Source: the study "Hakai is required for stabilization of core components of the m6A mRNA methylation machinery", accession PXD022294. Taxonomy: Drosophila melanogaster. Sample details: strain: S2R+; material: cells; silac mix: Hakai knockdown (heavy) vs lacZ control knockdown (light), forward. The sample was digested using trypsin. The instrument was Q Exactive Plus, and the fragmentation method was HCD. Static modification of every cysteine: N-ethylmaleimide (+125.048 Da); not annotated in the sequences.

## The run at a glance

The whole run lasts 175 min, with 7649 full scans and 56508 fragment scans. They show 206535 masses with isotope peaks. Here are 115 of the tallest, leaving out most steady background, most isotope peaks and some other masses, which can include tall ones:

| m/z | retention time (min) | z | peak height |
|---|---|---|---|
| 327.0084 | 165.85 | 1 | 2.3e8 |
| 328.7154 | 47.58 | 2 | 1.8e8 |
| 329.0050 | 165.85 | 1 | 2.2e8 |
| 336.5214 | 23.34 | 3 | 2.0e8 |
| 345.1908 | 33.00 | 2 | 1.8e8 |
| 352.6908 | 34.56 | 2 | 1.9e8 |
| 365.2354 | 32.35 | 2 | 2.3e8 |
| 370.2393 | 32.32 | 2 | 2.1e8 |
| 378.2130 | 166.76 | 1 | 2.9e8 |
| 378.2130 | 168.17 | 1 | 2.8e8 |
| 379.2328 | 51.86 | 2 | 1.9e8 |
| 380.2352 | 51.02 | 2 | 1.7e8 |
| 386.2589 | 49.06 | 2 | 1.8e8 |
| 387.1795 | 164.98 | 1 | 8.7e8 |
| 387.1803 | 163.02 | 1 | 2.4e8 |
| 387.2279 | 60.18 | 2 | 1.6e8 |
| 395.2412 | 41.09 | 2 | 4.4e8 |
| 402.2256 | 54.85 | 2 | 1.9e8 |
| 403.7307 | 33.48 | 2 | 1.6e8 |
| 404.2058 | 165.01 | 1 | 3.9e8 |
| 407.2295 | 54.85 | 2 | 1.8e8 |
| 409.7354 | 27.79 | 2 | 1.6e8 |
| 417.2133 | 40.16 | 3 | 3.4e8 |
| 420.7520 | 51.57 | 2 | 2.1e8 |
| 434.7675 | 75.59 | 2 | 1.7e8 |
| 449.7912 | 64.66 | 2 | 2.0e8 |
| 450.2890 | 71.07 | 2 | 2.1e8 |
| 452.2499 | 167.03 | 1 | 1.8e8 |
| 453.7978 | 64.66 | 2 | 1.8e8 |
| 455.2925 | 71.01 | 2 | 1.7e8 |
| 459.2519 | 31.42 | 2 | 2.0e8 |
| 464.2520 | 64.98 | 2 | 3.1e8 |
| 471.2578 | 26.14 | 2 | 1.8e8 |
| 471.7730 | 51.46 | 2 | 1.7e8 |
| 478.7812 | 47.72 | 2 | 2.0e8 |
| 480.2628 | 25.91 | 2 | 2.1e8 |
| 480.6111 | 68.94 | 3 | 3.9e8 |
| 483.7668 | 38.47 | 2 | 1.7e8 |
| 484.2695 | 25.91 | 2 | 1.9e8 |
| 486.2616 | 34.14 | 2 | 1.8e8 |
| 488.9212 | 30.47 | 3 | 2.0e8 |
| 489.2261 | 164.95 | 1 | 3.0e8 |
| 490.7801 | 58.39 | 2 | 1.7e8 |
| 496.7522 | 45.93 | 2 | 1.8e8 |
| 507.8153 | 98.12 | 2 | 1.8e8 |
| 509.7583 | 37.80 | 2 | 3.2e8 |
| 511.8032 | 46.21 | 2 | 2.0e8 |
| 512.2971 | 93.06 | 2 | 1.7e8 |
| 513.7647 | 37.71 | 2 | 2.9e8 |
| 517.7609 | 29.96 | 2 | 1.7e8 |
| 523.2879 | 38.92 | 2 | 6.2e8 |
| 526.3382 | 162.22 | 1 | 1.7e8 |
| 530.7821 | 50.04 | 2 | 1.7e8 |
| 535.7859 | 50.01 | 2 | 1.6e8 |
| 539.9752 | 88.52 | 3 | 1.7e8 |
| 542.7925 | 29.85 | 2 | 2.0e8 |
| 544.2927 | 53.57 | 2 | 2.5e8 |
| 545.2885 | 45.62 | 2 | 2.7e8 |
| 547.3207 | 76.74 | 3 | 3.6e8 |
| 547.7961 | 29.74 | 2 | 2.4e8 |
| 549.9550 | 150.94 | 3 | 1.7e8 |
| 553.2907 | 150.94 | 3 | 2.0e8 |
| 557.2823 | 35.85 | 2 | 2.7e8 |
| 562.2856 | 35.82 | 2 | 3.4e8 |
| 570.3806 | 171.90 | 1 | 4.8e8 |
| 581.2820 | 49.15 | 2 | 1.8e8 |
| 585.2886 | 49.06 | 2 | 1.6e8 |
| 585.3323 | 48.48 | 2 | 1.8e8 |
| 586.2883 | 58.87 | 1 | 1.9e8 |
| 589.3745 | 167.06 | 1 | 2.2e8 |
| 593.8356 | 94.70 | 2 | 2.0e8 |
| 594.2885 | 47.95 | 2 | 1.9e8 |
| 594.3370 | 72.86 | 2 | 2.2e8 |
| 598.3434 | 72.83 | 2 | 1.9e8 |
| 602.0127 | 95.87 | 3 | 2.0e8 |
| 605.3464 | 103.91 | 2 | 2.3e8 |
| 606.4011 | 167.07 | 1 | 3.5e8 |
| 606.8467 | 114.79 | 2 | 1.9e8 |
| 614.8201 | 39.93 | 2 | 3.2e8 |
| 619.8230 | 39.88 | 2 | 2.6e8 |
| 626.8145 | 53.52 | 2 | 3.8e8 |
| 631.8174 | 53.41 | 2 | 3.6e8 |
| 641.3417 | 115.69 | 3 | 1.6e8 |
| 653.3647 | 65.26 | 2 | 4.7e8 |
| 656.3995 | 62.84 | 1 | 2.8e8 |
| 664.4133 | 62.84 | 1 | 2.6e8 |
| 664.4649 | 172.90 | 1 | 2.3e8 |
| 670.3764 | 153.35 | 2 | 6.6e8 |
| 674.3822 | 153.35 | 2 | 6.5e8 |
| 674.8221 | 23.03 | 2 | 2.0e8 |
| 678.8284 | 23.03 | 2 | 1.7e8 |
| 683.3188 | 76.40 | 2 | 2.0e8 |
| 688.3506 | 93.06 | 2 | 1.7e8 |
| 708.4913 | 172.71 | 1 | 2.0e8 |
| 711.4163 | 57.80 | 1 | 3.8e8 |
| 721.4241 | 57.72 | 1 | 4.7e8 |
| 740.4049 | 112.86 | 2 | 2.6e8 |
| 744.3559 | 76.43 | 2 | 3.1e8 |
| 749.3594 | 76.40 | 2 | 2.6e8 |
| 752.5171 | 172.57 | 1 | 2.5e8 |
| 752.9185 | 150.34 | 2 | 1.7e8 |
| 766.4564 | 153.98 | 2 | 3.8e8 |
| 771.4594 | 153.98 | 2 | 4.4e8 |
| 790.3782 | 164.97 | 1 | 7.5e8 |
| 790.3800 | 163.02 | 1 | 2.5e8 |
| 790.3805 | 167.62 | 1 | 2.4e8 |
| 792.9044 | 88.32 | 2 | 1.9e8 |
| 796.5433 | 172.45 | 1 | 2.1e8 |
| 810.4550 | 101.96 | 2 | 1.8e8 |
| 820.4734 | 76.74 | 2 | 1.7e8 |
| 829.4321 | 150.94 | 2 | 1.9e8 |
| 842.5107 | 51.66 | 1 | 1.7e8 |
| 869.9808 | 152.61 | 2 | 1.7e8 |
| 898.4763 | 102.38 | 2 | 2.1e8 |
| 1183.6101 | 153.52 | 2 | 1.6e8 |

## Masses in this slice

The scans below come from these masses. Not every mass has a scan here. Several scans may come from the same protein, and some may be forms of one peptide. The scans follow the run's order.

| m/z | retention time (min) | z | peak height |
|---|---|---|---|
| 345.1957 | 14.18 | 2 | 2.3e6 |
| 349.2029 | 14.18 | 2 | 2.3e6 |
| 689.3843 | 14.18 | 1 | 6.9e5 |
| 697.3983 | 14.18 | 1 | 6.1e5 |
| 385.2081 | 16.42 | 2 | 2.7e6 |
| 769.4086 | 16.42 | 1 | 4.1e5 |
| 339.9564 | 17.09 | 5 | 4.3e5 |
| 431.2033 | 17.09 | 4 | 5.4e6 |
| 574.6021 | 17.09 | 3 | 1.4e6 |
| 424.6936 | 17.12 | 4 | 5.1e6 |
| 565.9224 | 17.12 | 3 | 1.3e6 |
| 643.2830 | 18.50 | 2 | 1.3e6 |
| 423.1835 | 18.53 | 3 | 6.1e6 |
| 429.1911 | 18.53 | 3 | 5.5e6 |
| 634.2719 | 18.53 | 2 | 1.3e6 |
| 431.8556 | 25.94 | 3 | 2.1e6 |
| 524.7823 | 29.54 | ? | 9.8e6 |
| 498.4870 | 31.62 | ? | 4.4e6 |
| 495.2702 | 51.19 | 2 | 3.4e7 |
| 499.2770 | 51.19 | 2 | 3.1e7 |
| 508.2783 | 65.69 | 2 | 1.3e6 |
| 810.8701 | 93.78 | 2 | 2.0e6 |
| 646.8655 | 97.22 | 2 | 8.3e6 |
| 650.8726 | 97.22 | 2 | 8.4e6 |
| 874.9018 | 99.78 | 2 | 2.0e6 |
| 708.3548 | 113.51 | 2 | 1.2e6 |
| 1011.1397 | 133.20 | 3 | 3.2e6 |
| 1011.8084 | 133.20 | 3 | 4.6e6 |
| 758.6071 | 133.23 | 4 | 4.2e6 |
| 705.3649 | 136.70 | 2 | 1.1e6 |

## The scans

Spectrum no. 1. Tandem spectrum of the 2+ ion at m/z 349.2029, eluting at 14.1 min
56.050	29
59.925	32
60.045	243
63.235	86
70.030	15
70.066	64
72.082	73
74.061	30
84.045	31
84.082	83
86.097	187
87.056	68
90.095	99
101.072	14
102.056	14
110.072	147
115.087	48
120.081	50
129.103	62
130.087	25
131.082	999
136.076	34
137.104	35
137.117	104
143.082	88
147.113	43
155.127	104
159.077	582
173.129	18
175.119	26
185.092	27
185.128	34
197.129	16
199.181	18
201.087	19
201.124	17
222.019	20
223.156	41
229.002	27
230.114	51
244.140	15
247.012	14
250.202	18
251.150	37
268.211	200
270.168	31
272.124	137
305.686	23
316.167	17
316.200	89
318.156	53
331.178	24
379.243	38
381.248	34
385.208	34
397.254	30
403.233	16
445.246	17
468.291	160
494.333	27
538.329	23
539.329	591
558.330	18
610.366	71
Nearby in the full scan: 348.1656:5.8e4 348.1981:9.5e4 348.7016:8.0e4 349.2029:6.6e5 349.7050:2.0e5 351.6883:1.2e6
Marked peaks: {"60.05": "a1", "84.05": "immonium E-H2O", "86.10": "immonium L/I", "102.06": "immonium E", "115.09": "int. AA-CO", "131.08": "a2", "137.12": "y1-H2O", "143.08": "int. AA", "155.13": "y1", "159.08": "b2", "201.09": "int. AE", "230.11": "b3", "250.20": "y2-H2O", "268.21": "y2", "270.17": "y5++", "272.12": "int. AAE", "305.69": "y6++", "379.24": "y3-H2O", "385.21": "int. AAEL", "397.25": "y3", "468.29": "y4", "539.33": "y5", "610.37": "y6"}
Best candidate: SAAAELK[Label:13C(6)15N(2)] - near certain, 99%

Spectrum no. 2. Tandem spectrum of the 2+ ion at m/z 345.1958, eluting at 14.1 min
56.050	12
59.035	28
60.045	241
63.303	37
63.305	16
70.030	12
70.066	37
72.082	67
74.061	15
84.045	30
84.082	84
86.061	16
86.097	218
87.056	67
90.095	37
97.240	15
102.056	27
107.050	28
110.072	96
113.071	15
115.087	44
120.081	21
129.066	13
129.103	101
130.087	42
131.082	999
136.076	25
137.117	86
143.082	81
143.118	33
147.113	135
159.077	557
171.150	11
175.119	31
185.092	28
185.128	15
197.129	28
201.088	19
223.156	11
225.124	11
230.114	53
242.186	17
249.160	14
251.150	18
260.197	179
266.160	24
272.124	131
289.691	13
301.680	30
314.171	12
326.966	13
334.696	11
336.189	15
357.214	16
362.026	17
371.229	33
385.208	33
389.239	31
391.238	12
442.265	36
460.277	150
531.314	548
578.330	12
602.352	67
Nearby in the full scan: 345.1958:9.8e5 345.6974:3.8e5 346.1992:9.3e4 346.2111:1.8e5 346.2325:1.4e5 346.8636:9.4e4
Compared with scan 1, this peptide measures about 8.01 Da lighter. Recurring here: scan 1's b2 and b3. Moved by the same mass: scan 1's y1 to 147.11, y2 to 260.20, y3 to 389.24, y4 to 460.28, y5 to 531.31.
Marked peaks: {"60.05": "a1", "84.05": "immonium E-H2O", "84.08": "immonium K-NH3", "86.10": "immonium L/I", "102.06": "immonium E", "115.09": "int. AA-CO", "129.10": "y1-H2O", "130.09": "y1-NH3", "131.08": "a2", "143.08": "int. AA", "147.11": "y1", "159.08": "b2", "201.09": "int. AE", "230.11": "b3", "242.19": "y2-H2O", "260.20": "y2", "266.16": "y5++", "272.12": "int. AAE", "301.68": "y6++", "314.17": "int. AEL", "336.19": "precursor-H2O++", "371.23": "y3-H2O", "385.21": "int. AAEL", "389.24": "y3", "442.27": "y4-H2O", "460.28": "y4", "531.31": "y5", "602.35": "y6"}
Best candidate: SAAAELK - near certain, 99%

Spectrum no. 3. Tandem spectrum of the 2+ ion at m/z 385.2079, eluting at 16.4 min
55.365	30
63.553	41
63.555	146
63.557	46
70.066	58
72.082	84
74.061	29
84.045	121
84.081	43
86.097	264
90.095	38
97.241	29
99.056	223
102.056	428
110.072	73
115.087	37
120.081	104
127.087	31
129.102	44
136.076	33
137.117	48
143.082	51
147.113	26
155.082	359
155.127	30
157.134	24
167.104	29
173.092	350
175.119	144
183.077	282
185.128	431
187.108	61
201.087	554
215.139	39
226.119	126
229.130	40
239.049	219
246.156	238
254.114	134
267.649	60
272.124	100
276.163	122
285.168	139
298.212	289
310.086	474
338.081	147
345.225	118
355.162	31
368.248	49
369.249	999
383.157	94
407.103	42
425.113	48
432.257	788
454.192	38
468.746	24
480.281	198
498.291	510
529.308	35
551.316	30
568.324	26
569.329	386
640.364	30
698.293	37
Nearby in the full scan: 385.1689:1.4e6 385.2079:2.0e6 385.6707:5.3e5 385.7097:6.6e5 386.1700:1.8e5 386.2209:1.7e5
Marked peaks: {"84.05": "immonium E-H2O", "86.10": "immonium L/I", "102.06": "a1", "115.09": "int. AA-CO", "143.08": "int. AA", "173.09": "a2", "183.08": "b2-H2O", "185.13": "y1", "201.09": "b2", "254.11": "b3-H2O", "272.12": "b3", "276.16": "y5-H2O++", "285.17": "y5++", "298.21": "y2", "369.25": "y3", "383.16": "b4-H2O", "454.19": "b5-H2O", "480.28": "y4-H2O", "498.29": "y4", "551.32": "y5-H2O", "569.33": "y5", "640.36": "y6"}
Best candidate: EAAEAIR[Label:13C(6)15N(4)] - near certain, 99%

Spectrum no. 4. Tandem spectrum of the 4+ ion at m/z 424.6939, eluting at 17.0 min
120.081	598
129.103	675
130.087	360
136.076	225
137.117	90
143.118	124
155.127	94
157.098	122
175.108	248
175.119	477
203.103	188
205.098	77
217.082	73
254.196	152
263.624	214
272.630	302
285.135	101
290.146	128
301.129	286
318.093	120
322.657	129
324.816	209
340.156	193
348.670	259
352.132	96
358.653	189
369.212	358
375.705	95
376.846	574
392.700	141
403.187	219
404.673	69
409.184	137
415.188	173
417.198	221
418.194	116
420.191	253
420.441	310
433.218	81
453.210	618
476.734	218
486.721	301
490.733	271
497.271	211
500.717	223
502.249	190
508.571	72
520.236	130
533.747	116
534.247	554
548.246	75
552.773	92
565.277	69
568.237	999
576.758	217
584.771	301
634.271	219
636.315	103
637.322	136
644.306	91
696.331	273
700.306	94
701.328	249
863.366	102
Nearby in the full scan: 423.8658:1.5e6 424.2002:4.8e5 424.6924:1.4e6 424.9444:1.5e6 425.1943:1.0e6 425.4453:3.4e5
Marked peaks: {"120.08": "immonium F", "136.08": "immonium Y", "175.12": "y1", "263.62": "b4-H2O++", "272.63": "b4++", "285.14": "int. FH", "290.15": "y2", "301.13": "b2", "340.16": "y5-NH3++", "348.67": "y5++", "358.65": "b6++", "376.85": "b9+++", "415.19": "b10+++", "417.20": "y6++", "420.19": "precursor-H2O++++", "420.44": "precursor-NH3++++", "453.21": "y3", "490.73": "y7++", "500.72": "b8++", "520.24": "y12+++", "548.25": "y8++", "568.24": "y4", "576.76": "y9++", "634.27": "y10++", "696.33": "y5", "863.37": "b7"}
Best candidate: HYKDGDFHKDYDR - near certain, 99%

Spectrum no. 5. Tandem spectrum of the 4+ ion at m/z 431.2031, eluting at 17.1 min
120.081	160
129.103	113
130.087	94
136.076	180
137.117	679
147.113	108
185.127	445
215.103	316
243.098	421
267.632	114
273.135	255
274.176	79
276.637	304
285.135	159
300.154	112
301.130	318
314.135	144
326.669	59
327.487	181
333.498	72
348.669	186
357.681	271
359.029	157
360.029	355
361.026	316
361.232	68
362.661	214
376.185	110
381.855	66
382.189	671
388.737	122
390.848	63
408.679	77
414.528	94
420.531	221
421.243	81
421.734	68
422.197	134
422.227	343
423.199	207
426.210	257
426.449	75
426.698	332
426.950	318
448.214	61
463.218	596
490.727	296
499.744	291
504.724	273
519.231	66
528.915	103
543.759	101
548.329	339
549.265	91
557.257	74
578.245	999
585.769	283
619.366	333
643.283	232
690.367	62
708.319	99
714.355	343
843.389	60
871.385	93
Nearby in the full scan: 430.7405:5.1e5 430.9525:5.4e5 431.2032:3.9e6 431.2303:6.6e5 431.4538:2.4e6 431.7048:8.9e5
Marked peaks: {"120.08": "immonium F", "136.08": "immonium Y", "185.13": "y1", "267.63": "b4-H2O++", "273.14": "a2", "274.18": "int. HK[Label:13C(6)15N(2)]", "276.64": "b4++", "285.14": "int. FH", "300.15": "y2", "301.13": "b2", "333.50": "y7+++", "357.68": "y5++", "362.66": "b6++", "382.19": "b9+++", "390.85": "y9+++", "420.53": "b10+++", "421.24": "int. FHK[Label:13C(6)15N(2)]", "426.21": "y6++", "426.70": "precursor-H2O++++", "426.95": "precursor-NH3++++", "463.22": "y3", "499.74": "y7++", "504.72": "b8++", "528.92": "y12+++", "557.26": "y8++", "578.25": "y4", "585.77": "y9++", "643.28": "y10++", "714.36": "y5", "843.39": "a7", "871.39": "b7"}
Best candidate: HYK[Label:13C(6)15N(2)]DGDFHK[Label:13C(6)15N(2)]DYDR[Label:13C(6)15N(4)] - near certain, 99%

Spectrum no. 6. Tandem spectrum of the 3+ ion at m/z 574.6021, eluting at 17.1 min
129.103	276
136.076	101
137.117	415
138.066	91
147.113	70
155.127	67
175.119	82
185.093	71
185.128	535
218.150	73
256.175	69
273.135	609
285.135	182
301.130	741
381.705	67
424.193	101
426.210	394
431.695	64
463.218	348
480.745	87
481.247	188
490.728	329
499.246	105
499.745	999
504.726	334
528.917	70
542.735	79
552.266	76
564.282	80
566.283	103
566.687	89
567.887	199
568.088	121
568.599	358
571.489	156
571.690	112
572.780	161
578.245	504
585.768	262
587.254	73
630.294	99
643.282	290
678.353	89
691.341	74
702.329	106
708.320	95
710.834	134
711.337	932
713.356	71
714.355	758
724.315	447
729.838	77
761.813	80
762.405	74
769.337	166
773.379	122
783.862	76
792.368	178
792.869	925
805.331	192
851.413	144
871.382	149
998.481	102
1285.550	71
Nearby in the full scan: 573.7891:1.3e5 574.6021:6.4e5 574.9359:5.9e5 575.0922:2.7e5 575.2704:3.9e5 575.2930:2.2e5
The same neutral mass as scan 5, at another charge and at about the same time. Recurring here: scan 5's y3, y4, y5, y6++, y7++, y9++, y10++ and y12+++.
Marked peaks: {"136.08": "immonium Y", "185.13": "y1", "273.14": "a2", "285.14": "int. FH", "301.13": "b2", "424.19": "int. K[Label:13C(6)15N(2)]DGD", "426.21": "y6++", "463.22": "y3", "499.75": "y7++", "504.73": "b8++", "528.92": "y12+++", "552.27": "b4", "568.60": "precursor-H2O+++", "572.78": "b9++", "578.25": "y4", "585.77": "y9++", "630.29": "b10++", "643.28": "y10++", "702.33": "y11-H2O++", "711.34": "y11++", "714.36": "y5", "724.32": "b6", "769.34": "b12++", "783.86": "y12-H2O++", "792.87": "y12++", "851.41": "y6", "871.38": "b7", "998.48": "y7", "1285.55": "y10"}
Best candidate: HYK[Label:13C(6)15N(2)]DGDFHK[Label:13C(6)15N(2)]DYDR[Label:13C(6)15N(4)] - near certain, 99%

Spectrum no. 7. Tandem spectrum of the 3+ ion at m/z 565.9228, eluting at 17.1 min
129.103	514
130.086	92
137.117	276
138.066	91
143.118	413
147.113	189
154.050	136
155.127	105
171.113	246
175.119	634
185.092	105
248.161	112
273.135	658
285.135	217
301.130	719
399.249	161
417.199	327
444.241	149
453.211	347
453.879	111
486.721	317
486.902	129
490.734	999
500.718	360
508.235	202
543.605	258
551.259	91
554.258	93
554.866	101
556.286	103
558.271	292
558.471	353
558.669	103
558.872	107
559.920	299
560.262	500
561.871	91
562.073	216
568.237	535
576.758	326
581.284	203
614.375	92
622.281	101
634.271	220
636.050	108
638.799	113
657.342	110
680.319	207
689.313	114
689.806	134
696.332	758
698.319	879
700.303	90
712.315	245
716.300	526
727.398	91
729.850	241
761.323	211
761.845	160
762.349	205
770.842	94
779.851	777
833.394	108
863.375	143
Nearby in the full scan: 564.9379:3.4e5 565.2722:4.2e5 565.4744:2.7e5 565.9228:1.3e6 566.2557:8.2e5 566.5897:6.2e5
Same neutral mass as scan 4, in a different charge state and at about the same time. Shared peaks include scan 4's y1, y3, y4, y5, y6++, y7++, y9++ and y10++.
Marked peaks: {"175.12": "y1", "273.14": "a2", "285.14": "int. FH", "301.13": "b2", "417.20": "y6++", "453.21": "y3", "490.73": "y7++", "500.72": "b8++", "559.92": "precursor-H2O+++", "568.24": "y4", "576.76": "y9++", "622.28": "b10++", "634.27": "y10++", "689.31": "y11-H2O++", "689.81": "y11-NH3++", "696.33": "y5", "698.32": "y11++", "716.30": "b6", "761.32": "b12++", "770.84": "y12-H2O++", "779.85": "y12++", "833.39": "y6", "863.38": "b7"}
Best candidate: HYKDGDFHKDYDR - near certain, 99%

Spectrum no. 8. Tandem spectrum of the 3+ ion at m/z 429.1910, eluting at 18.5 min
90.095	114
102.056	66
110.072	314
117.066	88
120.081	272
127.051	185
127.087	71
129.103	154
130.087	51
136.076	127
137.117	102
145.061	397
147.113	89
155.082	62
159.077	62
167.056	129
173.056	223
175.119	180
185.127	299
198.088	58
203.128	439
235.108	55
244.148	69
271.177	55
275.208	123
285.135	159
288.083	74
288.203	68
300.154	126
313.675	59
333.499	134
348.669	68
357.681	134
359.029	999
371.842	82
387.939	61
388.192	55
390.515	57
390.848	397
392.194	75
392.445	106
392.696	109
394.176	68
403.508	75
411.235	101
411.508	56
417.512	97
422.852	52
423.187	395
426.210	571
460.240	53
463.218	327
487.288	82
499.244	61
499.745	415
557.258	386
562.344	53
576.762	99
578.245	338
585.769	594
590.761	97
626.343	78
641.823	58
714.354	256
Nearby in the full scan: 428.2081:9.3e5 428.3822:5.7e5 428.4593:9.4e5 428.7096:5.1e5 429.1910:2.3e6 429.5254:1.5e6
Compared with scan 5, the neutral mass is about 436.23 Da lighter. Recurring here: scan 5's y5, y5++, y6++, y7++, y7+++, y8++, y9++ and y9+++.
Marked peaks: {"110.07": "immonium H", "120.08": "immonium F", "136.08": "immonium Y", "145.06": "a2", "173.06": "b2", "185.13": "y1", "285.14": "int. FH", "288.08": "b3", "300.15": "y2", "333.50": "y7+++", "357.68": "y5++", "371.84": "y8+++", "390.85": "y9+++", "423.19": "precursor-H2O+++", "426.21": "y6++", "463.22": "y3", "499.75": "y7++", "557.26": "y8++", "576.76": "y9-H2O++", "578.25": "y4", "585.77": "y9++", "714.35": "y5"}
Best candidate: DGDFHK[Label:13C(6)15N(2)]DYDR[Label:13C(6)15N(4)] - near certain, 99%

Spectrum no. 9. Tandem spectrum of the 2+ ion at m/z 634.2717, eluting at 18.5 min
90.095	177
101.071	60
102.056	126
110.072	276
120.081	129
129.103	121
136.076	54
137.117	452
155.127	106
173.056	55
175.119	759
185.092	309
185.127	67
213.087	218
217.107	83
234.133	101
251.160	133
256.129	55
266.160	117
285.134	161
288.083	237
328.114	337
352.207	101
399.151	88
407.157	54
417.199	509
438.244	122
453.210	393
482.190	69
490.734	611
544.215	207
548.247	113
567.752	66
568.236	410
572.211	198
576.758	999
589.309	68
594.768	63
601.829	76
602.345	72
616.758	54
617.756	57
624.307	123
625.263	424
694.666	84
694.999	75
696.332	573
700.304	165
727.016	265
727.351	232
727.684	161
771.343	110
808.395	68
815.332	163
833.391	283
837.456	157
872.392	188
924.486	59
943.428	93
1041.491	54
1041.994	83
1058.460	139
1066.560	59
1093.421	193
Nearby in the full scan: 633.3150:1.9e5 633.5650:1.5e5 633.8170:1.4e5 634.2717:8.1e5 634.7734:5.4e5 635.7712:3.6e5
Against scan 4, the neutral mass is about 428.22 Da lighter. Recurring here: scan 4's y1, y3, y4, y5, y6++, y7++, y8++ and y9++.
Marked peaks: {"110.07": "immonium H", "120.08": "immonium F", "136.08": "immonium Y", "173.06": "b2", "175.12": "y1", "266.16": "int. HK", "285.13": "int. FH", "288.08": "b3", "417.20": "y6++", "453.21": "y3", "490.73": "y7++", "544.22": "a5", "548.25": "y8++", "567.75": "y9-H2O++", "568.24": "y4", "572.21": "b5", "576.76": "y9++", "625.26": "precursor-H2O++", "696.33": "y5", "700.30": "b6", "815.33": "b7", "833.39": "y6", "1093.42": "b9"}
Best candidate: DGDFHKDYDR - near certain, 99%

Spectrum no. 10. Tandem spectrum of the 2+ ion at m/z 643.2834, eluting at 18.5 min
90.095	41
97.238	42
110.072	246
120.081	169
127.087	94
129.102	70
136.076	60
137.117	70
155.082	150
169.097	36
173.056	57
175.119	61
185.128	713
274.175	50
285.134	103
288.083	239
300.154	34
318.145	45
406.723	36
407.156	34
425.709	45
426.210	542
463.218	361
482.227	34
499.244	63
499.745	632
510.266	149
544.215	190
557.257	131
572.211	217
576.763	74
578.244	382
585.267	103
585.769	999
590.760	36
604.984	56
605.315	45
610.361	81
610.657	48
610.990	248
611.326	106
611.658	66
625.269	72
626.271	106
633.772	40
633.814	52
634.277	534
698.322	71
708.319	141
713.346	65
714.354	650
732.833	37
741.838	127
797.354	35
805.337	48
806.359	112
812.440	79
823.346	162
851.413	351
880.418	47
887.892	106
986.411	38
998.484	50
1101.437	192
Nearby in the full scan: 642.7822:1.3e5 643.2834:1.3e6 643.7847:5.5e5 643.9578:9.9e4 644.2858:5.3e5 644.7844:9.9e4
Same neutral mass as scan 8, at another charge and at about the same time. The peaks in common include that scan's y2, y3, y4, y5, y6++, y7++, y8++ and y9++.
Marked peaks: {"110.07": "immonium H", "120.08": "immonium F", "136.08": "immonium Y", "173.06": "b2", "185.13": "y1", "274.18": "int. HK[Label:13C(6)15N(2)]", "285.13": "int. FH", "288.08": "b3", "300.15": "y2", "426.21": "y6++", "463.22": "y3", "499.75": "y7++", "544.22": "a5", "557.26": "y8++", "572.21": "b5", "576.76": "y9-H2O++", "578.24": "y4", "585.77": "y9++", "634.28": "precursor-H2O++", "708.32": "b6", "714.35": "y5", "805.34": "b7-H2O", "823.35": "b7", "851.41": "y6", "986.41": "b8", "998.48": "y7", "1101.44": "b9"}
Best candidate: DGDFHK[Label:13C(6)15N(2)]DYDR[Label:13C(6)15N(4)] - near certain, 99%

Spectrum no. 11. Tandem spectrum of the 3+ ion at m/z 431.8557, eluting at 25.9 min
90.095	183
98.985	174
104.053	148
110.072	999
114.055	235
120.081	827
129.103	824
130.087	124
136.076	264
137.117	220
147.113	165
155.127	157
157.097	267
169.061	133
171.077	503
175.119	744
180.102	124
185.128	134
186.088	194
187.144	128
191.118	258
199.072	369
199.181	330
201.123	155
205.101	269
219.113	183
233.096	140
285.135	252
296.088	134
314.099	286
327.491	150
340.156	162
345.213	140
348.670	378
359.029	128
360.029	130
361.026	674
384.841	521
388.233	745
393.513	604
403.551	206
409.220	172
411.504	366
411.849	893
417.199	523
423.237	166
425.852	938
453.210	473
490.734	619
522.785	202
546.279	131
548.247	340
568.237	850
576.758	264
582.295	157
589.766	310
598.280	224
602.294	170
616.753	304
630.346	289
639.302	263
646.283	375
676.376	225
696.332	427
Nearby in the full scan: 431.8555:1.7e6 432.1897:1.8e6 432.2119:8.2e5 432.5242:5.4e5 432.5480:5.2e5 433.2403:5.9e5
Against scan 9, the neutral mass is about 26.02 Da heavier. Shared peaks include that scan's y1, y3, y4, y5, y6++, y7++, y8++ and y9++. Shifted by that mass: that scan's b2 to 199.07, b3 to 314.10.
Marked peaks: {"110.07": "immonium H", "114.06": "a1", "120.08": "immonium F", "136.08": "immonium Y", "171.08": "a2", "175.12": "y1", "199.07": "b2", "285.14": "int. FH", "296.09": "b3-H2O", "314.10": "b3", "327.49": "y7+++", "340.16": "y5-NH3++", "348.67": "y5++", "384.84": "y9+++", "417.20": "y6++", "425.85": "precursor-H2O+++", "453.21": "y3", "490.73": "y7++", "548.25": "y8++", "568.24": "y4", "576.76": "y9++", "696.33": "y5"}
Best candidate: [Delta:H(2)C(2)]-DGDFHKDYDR - likely, 75%; else another sequence or form - long shot, 25%

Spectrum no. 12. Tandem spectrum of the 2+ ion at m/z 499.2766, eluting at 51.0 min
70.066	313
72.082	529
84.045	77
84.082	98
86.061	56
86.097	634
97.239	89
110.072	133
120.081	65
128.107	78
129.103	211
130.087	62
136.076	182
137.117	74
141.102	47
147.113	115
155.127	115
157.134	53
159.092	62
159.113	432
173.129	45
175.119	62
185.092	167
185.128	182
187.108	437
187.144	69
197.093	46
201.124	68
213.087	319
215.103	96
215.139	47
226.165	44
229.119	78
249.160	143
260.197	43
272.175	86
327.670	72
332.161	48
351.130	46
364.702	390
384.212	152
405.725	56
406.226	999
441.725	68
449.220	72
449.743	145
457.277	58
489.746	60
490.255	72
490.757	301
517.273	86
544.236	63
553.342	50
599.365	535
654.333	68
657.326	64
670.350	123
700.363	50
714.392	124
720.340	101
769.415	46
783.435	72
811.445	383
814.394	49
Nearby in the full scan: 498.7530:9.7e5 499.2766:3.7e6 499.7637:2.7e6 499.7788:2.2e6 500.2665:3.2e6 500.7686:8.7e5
Marked peaks: {"70.07": "immonium P", "72.08": "immonium V", "86.10": "immonium L/I", "136.08": "immonium Y", "137.12": "y1-H2O", "155.13": "y1", "157.13": "int. AI-CO", "159.11": "a2", "185.09": "int. SP", "185.13": "int. AI", "187.11": "b2", "213.09": "int. PD", "332.16": "int. PYA", "406.23": "y7++", "449.74": "y8++", "599.37": "y5", "657.33": "int. PDPYAI", "714.39": "y6", "811.45": "y7"}
Best candidate: VSPDPYAIK[Label:13C(6)15N(2)] - near certain, 98%

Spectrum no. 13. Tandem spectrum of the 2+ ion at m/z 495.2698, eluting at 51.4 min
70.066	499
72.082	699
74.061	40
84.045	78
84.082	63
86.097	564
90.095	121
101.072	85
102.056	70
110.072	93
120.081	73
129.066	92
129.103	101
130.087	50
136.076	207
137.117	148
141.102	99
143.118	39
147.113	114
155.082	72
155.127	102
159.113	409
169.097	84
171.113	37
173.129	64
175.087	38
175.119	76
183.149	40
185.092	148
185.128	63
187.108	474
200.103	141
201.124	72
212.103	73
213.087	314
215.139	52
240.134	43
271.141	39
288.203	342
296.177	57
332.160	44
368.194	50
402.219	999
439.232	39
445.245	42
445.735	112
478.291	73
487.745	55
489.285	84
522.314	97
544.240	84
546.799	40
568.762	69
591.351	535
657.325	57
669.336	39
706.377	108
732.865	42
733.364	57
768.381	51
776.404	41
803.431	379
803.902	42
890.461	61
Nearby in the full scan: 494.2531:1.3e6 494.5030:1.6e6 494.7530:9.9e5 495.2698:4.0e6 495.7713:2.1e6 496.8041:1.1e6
Against scan 12, this peptide measures about 8.01 Da lighter. Recurring here: that scan's b2. Moved by the same mass, divided by the ion's charge: scan 12's y1 to 147.11, y5 to 591.35, y6 to 706.38, y7 to 803.43, y7++ to 402.22.
Marked peaks: {"70.07": "immonium P", "72.08": "immonium V", "84.08": "immonium K-NH3", "86.10": "immonium L/I", "129.10": "y1-H2O", "130.09": "y1-NH3", "136.08": "immonium Y", "147.11": "y1", "159.11": "a2", "169.10": "b2-H2O", "185.09": "int. SP", "185.13": "int. AI", "187.11": "b2", "213.09": "int. PD", "296.18": "y5++", "332.16": "int. PYA", "402.22": "y7++", "445.25": "int. PYAI", "445.74": "y8++", "544.24": "int. PDPYA", "591.35": "y5", "657.33": "int. PDPYAI", "706.38": "y6", "803.43": "y7", "890.46": "y8"}
Best candidate: VSPDPYAIK - near certain, 98%

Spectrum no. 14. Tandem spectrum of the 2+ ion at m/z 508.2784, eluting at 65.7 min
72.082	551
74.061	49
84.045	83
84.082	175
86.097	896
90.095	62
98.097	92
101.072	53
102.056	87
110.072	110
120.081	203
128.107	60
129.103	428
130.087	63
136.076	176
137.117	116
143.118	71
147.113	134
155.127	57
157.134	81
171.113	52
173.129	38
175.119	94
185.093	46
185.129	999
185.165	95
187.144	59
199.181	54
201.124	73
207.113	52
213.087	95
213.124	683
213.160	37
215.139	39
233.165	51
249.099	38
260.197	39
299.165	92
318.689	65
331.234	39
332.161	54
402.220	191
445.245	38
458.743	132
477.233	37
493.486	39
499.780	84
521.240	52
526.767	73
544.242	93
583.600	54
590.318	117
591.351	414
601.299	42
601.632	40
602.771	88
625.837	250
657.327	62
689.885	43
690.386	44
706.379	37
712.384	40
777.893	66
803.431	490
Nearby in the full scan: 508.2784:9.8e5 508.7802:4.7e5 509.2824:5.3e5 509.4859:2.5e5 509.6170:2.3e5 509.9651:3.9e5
Relative to scan 13, the neutral mass is about 26.02 Da heavier. Shared peaks include that scan's y1, y5, y6, y7 and y7++. Moved by the same mass: that scan's b2 to 213.12.
Marked peaks: {"72.08": "immonium V", "84.08": "immonium K-NH3", "86.10": "immonium L/I", "98.10": "a1", "129.10": "y1-H2O", "130.09": "y1-NH3", "136.08": "immonium Y", "147.11": "y1", "185.09": "int. SP", "185.13": "a2", "213.09": "int. PD", "213.12": "b2", "260.20": "y2", "331.23": "y3", "332.16": "int. PYA", "402.22": "y7++", "445.25": "int. PYAI", "544.24": "int. PDPYA", "591.35": "y5", "657.33": "int. PDPYAI", "706.38": "y6", "803.43": "y7"}
Best candidate: [Delta:H(2)C(2)]-VSPDPYAIK - toss-up, 50%; else another sequence or form - toss-up, 50%

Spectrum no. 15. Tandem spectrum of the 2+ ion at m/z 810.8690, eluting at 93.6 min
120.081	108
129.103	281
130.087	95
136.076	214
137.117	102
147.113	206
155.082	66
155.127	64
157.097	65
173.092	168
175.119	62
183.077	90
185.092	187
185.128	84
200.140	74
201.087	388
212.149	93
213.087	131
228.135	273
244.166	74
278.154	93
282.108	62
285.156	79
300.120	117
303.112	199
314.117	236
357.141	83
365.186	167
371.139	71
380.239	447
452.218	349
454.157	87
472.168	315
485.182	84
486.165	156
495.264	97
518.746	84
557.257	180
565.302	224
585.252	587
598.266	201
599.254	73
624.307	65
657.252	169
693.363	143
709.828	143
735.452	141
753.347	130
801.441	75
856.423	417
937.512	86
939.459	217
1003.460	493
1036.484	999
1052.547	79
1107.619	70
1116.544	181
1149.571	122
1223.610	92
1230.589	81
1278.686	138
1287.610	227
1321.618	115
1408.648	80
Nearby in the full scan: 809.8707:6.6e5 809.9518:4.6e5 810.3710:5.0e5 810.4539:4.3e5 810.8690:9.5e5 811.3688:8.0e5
Marked peaks: {"137.12": "y1-H2O", "155.13": "y1", "185.09": "a2", "212.15": "y2", "213.09": "b2", "282.11": "b3-H2O", "300.12": "b3", "357.14": "b4", "380.24": "y4", "454.16": "b5-H2O", "472.17": "b5", "495.26": "y5", "518.75": "y9++", "557.26": "a6", "585.25": "b6", "624.31": "y6", "657.25": "int. PWEED", "753.35": "y7", "1036.48": "y9", "1149.57": "y10", "1321.62": "y12", "1408.65": "y13"}
Best candidate: DPSGDLPWEEDPAGK[Label:13C(6)15N(2)] - near certain, 99%

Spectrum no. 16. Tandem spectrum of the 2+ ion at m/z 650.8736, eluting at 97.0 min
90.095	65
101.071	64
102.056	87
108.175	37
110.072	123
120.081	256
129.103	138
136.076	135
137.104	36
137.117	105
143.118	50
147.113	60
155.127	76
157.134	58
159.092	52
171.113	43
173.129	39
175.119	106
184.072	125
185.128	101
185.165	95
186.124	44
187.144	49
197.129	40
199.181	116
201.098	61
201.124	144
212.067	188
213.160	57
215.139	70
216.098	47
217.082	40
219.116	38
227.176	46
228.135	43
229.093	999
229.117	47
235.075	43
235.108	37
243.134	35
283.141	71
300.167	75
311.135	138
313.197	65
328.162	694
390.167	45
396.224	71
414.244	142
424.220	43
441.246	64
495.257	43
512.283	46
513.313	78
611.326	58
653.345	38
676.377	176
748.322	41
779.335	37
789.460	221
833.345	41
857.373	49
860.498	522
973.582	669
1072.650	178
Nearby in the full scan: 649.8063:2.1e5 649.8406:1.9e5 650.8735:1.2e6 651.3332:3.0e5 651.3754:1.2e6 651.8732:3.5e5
Marked peaks: {"136.08": "immonium Y", "137.12": "y1-H2O", "155.13": "y1", "157.13": "int. LA-CO", "173.13": "int. VT-CO", "185.13": "int. LA", "185.17": "int. VL-CO", "201.10": "a2", "201.12": "int. VT", "212.07": "b2-NH3", "213.16": "int. VL", "229.09": "b2", "300.17": "a3", "311.14": "b3-NH3", "313.20": "y3", "328.16": "b3", "414.24": "y4", "424.22": "b4-NH3", "441.25": "b4", "495.26": "b5-NH3", "512.28": "b5", "513.31": "y5", "676.38": "y6", "789.46": "y7", "860.50": "y8", "973.58": "y9", "1072.65": "y10"}
Best candidate: NNVLALYVTSAK[Label:13C(6)15N(2)] - near certain, 99%

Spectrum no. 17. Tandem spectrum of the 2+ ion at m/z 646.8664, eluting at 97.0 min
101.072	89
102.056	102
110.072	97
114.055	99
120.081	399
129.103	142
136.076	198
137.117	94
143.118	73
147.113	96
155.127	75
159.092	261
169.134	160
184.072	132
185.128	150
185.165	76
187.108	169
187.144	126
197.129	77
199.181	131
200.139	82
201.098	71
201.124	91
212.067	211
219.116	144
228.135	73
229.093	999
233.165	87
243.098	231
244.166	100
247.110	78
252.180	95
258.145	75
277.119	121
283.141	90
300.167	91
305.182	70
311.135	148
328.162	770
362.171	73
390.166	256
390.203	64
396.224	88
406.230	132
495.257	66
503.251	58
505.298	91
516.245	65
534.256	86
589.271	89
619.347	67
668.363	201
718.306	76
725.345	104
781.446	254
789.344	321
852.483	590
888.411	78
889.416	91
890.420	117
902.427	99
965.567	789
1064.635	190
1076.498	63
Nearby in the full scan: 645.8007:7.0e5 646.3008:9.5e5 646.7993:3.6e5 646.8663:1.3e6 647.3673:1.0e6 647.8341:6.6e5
Compared with scan 16, the neutral mass is about 8.01 Da lighter. The peaks in common include scan 16's b2 and b3. Shifted by that mass: scan 16's y1 to 147.11, y3 to 305.18, y4 to 406.23, y5 to 505.30, y6 to 668.36.
Marked peaks: {"129.10": "y1-H2O", "136.08": "immonium Y", "147.11": "y1", "185.13": "int. LA", "200.14": "y2-H2O", "201.10": "a2", "201.12": "y2-NH3", "212.07": "b2-NH3", "229.09": "b2", "300.17": "a3", "305.18": "y3", "311.14": "b3-NH3", "328.16": "b3", "406.23": "y4", "495.26": "b5-NH3", "505.30": "y5", "668.36": "y6", "781.45": "y7", "852.48": "y8", "965.57": "y9", "1064.64": "y10"}
Best candidate: NNVLALYVTSAK - near certain, 99%

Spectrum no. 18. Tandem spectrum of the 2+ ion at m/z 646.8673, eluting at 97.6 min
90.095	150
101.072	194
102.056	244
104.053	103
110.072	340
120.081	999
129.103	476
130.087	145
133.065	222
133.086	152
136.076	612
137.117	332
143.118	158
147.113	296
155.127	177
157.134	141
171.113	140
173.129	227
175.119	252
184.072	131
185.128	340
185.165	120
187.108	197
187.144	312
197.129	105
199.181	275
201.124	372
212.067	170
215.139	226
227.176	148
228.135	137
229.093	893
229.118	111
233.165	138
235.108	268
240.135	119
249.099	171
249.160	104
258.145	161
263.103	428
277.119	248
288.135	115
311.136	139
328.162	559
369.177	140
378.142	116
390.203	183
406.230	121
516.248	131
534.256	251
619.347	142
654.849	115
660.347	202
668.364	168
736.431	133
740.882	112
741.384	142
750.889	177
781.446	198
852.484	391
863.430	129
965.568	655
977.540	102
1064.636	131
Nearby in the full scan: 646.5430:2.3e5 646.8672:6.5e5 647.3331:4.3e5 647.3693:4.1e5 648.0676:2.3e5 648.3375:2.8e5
The same precursor as scan 17. Recurring here: that scan's b3, y1, y4, y6, y7, y8, y9 and y10.
Marked peaks: {"129.10": "y1-H2O", "130.09": "y1-NH3", "136.08": "immonium Y", "147.11": "y1", "201.12": "y2-NH3", "212.07": "b2-NH3", "229.09": "b2", "311.14": "b3-NH3", "328.16": "b3", "406.23": "y4", "668.36": "y6", "781.45": "y7", "852.48": "y8", "965.57": "y9", "1064.64": "y10"}
Best candidate: NNVLALYVTSAK - near certain, 99%

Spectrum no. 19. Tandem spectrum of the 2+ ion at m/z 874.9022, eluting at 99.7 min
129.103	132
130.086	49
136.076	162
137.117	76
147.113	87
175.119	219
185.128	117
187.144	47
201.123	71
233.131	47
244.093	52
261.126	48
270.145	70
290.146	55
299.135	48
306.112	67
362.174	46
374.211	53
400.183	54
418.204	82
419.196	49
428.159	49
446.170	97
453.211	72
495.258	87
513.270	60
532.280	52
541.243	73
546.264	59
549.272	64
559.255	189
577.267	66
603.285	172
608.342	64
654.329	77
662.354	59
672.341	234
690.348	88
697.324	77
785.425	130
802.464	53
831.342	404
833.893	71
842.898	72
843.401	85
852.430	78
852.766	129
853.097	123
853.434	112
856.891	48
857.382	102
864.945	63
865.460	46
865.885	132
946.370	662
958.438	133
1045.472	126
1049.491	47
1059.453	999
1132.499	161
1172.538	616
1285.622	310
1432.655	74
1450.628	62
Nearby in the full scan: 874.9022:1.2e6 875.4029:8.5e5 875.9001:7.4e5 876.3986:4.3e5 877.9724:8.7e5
Marked peaks: {"175.12": "y1", "233.13": "int. M[Oxidation]L-CO", "244.09": "int. QD", "261.13": "int. M[Oxidation]L", "290.15": "y2", "299.14": "b4-H2O", "306.11": "int. GTM[Oxidation]", "362.17": "int. TM[Oxidation]L", "374.21": "int. M[Oxidation]LL", "400.18": "b5-CH4SO", "418.20": "y3", "419.20": "int. GTM[Oxidation]L", "446.17": "b5-H2O", "513.27": "b6-CH4SO", "546.26": "y4", "549.27": "a6", "559.26": "b6-H2O", "577.27": "b6", "603.29": "y5", "662.35": "a7", "672.34": "b7-H2O", "690.35": "b7", "785.43": "b8-H2O", "831.34": "y6", "842.90": "precursor-CH4SO++", "843.40": "precursor-CH4SO++ M+1", "946.37": "y7", "1059.45": "y8", "1172.54": "y9", "1285.62": "y10", "1432.66": "y11"}
Best candidate: GTGTM[Oxidation]LLLDCGQQDR - near certain, 99%

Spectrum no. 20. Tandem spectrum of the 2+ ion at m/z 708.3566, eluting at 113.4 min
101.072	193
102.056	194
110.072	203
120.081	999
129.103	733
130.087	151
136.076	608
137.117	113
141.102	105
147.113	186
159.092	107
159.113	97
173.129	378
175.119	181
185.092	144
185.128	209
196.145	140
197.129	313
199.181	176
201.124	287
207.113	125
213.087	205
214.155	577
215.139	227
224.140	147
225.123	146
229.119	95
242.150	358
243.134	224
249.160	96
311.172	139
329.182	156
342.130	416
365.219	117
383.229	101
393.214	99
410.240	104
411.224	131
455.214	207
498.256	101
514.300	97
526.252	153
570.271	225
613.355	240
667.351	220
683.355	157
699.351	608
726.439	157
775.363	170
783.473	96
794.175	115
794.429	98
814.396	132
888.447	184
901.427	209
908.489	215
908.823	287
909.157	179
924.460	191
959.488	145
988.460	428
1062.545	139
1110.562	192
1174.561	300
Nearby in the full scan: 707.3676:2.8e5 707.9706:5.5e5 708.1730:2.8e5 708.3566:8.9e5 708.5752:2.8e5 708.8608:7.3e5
Marked peaks: {"101.07": "a1", "120.08": "immonium F", "175.12": "y1", "214.16": "a2", "224.14": "b2-H2O", "225.12": "b2-NH3", "242.15": "b2", "311.17": "b3-H2O", "329.18": "b3", "410.24": "b4-H2O", "411.22": "b4-NH3", "498.26": "b5-NH3", "570.27": "y4", "683.36": "y5", "699.35": "precursor-H2O++", "814.40": "y6", "901.43": "y7", "924.46": "y8-CH4SO", "988.46": "y8", "1110.56": "y10-CH4SO", "1174.56": "y10"}
Best candidate: QLSVSSMITFM[Oxidation]R - near certain, 99%

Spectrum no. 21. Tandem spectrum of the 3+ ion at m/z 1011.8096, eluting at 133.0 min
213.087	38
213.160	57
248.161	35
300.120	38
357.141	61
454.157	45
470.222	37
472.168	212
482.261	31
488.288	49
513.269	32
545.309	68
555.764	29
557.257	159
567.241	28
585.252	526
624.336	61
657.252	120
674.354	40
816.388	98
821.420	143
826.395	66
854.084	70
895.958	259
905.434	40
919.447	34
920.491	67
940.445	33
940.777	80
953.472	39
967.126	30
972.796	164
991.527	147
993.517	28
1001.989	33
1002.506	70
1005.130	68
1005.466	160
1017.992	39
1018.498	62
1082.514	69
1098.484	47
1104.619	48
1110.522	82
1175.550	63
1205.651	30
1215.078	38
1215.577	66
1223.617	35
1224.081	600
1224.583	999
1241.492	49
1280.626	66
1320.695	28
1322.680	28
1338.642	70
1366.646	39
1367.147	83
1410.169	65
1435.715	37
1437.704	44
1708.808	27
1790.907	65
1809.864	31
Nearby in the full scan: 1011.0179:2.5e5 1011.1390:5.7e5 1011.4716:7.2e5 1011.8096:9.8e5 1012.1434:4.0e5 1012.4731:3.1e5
Marked peaks: {"213.09": "b2", "213.16": "int. VL", "248.16": "y2", "300.12": "b3", "357.14": "b4", "454.16": "b5-H2O", "470.22": "int. PSGDL", "472.17": "b5", "482.26": "y4", "555.76": "y10++", "557.26": "a6", "567.24": "b6-H2O", "585.25": "b6", "624.34": "y6", "657.25": "int. PWEED", "826.40": "y8", "895.96": "y17++", "940.45": "y26+++", "940.78": "y26+++ M+1", "953.47": "y18++", "972.80": "y27+++", "1005.13": "precursor-H2O+++", "1005.47": "precursor-NH3+++", "1017.99": "y19++", "1018.50": "y19++ M+1", "1082.51": "y20++", "1110.52": "y10", "1175.55": "y21++", "1215.08": "y22-H2O++", "1215.58": "y22-NH3++", "1223.62": "y11", "1224.08": "y22++", "1224.58": "y22++ M+1", "1241.49": "b11", "1280.63": "y23++", "1322.68": "y12", "1366.65": "y25++", "1367.15": "y25++ M+1", "1410.17": "y26++", "1437.70": "y13", "1790.91": "y17"}
Best candidate: DPSGDLPWEEDPAGKDVLHFSDAASFTK via the M+2 peak - near certain, 99%

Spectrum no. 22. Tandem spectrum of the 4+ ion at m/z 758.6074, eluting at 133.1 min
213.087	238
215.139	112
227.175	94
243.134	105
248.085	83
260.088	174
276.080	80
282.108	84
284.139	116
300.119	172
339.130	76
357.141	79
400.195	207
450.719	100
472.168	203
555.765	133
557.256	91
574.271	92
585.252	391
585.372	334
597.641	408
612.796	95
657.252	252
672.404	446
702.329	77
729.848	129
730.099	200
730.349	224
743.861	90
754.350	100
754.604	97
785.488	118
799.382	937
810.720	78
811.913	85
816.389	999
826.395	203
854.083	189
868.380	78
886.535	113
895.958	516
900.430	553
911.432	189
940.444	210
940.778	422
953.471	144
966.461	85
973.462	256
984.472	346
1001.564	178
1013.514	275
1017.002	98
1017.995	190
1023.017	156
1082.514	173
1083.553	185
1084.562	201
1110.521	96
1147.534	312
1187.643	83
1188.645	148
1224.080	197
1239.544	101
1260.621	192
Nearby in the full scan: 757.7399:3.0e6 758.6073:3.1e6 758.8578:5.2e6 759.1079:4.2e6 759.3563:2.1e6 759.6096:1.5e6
Against scan 15, this peptide measures about 1410.68 Da heavier. The peaks in common include that scan's b2, b3, b4, b5 and b6. Moved by the same mass, divided by the ion's charge: that scan's y9++ to 1224.08 (y22++ here).
Marked peaks: {"213.09": "b2", "260.09": "int. SGD", "282.11": "b3-H2O", "284.14": "int. PW", "300.12": "b3", "339.13": "b4-H2O", "357.14": "b4", "472.17": "b5", "555.77": "y10++", "557.26": "a6", "585.25": "b6", "597.64": "y17+++", "657.25": "int. PWEED", "729.85": "y27++++", "730.10": "y27++++ M+1", "730.35": "y27++++ M+2", "754.35": "precursor-NH3++++", "754.60": "precursor-NH3++++ M+1", "811.91": "y15++", "816.39": "y22+++", "826.40": "y8", "854.08": "y23+++", "868.38": "b8", "895.96": "y17++", "911.43": "y25+++", "940.44": "y26+++", "940.78": "y26+++ M+1", "953.47": "y18++", "973.46": "y9", "1018.00": "y19++", "1082.51": "y20++", "1110.52": "y10", "1224.08": "y22++"}
Best candidate: DPSGDLPWEEDPAGKDVLHFSDAASFTK - very likely, 90%
Probable second peptide in the scan: LLNSYHQQVWDTLSPILSR, charge 3, m/z 757.41; its peaks: b2 227.18, y5 585.37, y6 672.40, y7 785.49, y8 886.54, y9 1001.56, b9 1083.55, y10 1187.64

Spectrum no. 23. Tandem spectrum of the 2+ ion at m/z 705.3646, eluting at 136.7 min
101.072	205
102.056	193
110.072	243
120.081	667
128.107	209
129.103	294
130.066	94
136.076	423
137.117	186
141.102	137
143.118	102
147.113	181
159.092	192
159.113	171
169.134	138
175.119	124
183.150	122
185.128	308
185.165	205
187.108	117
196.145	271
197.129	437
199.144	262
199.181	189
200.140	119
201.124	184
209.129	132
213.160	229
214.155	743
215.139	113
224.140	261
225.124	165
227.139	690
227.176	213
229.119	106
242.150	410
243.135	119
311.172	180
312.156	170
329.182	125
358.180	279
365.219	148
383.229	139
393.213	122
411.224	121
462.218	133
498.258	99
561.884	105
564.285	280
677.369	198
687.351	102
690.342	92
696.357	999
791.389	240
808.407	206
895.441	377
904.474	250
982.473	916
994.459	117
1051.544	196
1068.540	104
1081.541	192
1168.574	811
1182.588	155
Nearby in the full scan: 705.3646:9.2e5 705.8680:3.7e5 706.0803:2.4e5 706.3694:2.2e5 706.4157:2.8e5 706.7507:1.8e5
Relative to scan 20, this peptide measures about 5.98 Da lighter. Recurring here: scan 20's b2 and b3. Shifted by that mass: scan 20's y4 to 564.29, y5 to 677.37, y6 to 808.41, y7 to 895.44, y8 to 982.47.
Marked peaks: {"101.07": "a1", "120.08": "immonium F", "159.11": "int. SV-CO", "185.13": "y1", "187.11": "int. SV", "197.13": "int. IT-H2O", "201.12": "int. LS", "214.16": "a2", "215.14": "int. IT", "224.14": "b2-H2O", "225.12": "b2-NH3", "242.15": "b2", "311.17": "b3-H2O", "312.16": "b3-NH3", "329.18": "b3", "411.22": "b4-NH3", "498.26": "b5-NH3", "564.29": "y4", "677.37": "y5", "696.36": "precursor-H2O++", "791.39": "y6-NH3", "808.41": "y6", "895.44": "y7", "982.47": "y8", "1081.54": "y9", "1168.57": "y10"}
Best candidate: QLSVSSMITFMR[Label:13C(6)15N(4)] - near certain, 99%

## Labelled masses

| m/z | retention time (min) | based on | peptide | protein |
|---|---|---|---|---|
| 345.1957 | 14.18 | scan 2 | SAAAELK | SD08104p (Q960C0) |
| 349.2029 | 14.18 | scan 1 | SAAAELK[Label:13C(6)15N(2)] | SD08104p (Q960C0) |
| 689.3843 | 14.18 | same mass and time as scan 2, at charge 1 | SAAAELK | SD08104p (Q960C0) |
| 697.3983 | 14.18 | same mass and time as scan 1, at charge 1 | SAAAELK[Label:13C(6)15N(2)] | SD08104p (Q960C0) |
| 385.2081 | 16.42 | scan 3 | EAAEAIR[Label:13C(6)15N(4)] | SD08104p (Q960C0) |
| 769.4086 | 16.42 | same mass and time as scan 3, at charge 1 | EAAEAIR[Label:13C(6)15N(4)] | SD08104p (Q960C0) |
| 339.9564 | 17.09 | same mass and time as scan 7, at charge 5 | HYKDGDFHKDYDR | SD08104p (Q960C0) |
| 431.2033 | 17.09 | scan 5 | HYK[Label:13C(6)15N(2)]DGDFHK[Label:13C(6)15N(2)]DYDR[Label:13C(6)15N(4)] | SD08104p (Q960C0) |
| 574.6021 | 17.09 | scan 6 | HYK[Label:13C(6)15N(2)]DGDFHK[Label:13C(6)15N(2)]DYDR[Label:13C(6)15N(4)] | SD08104p (Q960C0) |
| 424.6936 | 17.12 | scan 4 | HYKDGDFHKDYDR | SD08104p (Q960C0) |
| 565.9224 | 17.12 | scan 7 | HYKDGDFHKDYDR | SD08104p (Q960C0) |
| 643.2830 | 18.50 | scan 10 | DGDFHK[Label:13C(6)15N(2)]DYDR[Label:13C(6)15N(4)] | SD08104p (Q960C0) |
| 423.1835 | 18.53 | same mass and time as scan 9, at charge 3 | DGDFHKDYDR | SD08104p (Q960C0) |
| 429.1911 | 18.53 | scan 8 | DGDFHK[Label:13C(6)15N(2)]DYDR[Label:13C(6)15N(4)] | SD08104p (Q960C0) |
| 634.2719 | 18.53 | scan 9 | DGDFHKDYDR | SD08104p (Q960C0) |
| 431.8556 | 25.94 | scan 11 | [Delta:H(2)C(2)]-DGDFHKDYDR (uncertain) | SD08104p (Q960C0), if the peptide is right |
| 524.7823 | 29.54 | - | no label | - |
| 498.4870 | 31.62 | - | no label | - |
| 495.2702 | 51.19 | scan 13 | VSPDPYAIK | SD08104p (Q960C0) |
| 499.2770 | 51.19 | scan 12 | VSPDPYAIK[Label:13C(6)15N(2)] | SD08104p (Q960C0) |
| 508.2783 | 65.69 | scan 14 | [Delta:H(2)C(2)]-VSPDPYAIK (uncertain) | SD08104p (Q960C0), if the peptide is right |
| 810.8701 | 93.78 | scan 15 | DPSGDLPWEEDPAGK[Label:13C(6)15N(2)] | SD08104p (Q960C0) |
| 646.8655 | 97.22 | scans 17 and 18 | NNVLALYVTSAK | SD08104p (Q960C0) |
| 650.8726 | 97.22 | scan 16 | NNVLALYVTSAK[Label:13C(6)15N(2)] | SD08104p (Q960C0) |
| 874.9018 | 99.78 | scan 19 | GTGTM[Oxidation]LLLDCGQQDR | SD08104p (Q960C0) |
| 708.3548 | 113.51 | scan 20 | QLSVSSMITFM[Oxidation]R | SD08104p (Q960C0) |
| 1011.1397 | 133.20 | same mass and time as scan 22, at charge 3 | DPSGDLPWEEDPAGKDVLHFSDAASFTK | SD08104p (Q960C0) |
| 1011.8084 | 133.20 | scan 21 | DPSGDLPWEEDPAGKDVLHFSDAASFTK via the M+2 peak | SD08104p (Q960C0) |
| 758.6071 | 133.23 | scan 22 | DPSGDLPWEEDPAGKDVLHFSDAASFTK | SD08104p (Q960C0) |
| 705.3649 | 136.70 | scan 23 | QLSVSSMITFMR[Label:13C(6)15N(4)] | SD08104p (Q960C0) |

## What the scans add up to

- Scans 1, 2, 3, 4, 5, 6, 7, 8, 9, 10, 12, 13, 15, 16, 17, 18, 19, 20, 21, 22 and 23: 10 peptides of SD08104p (CG9302, Q960C0). These scans cover residues 43-61, 65-86 and 95-156 of its 510 residues. Scans 11 and 14 may belong here too.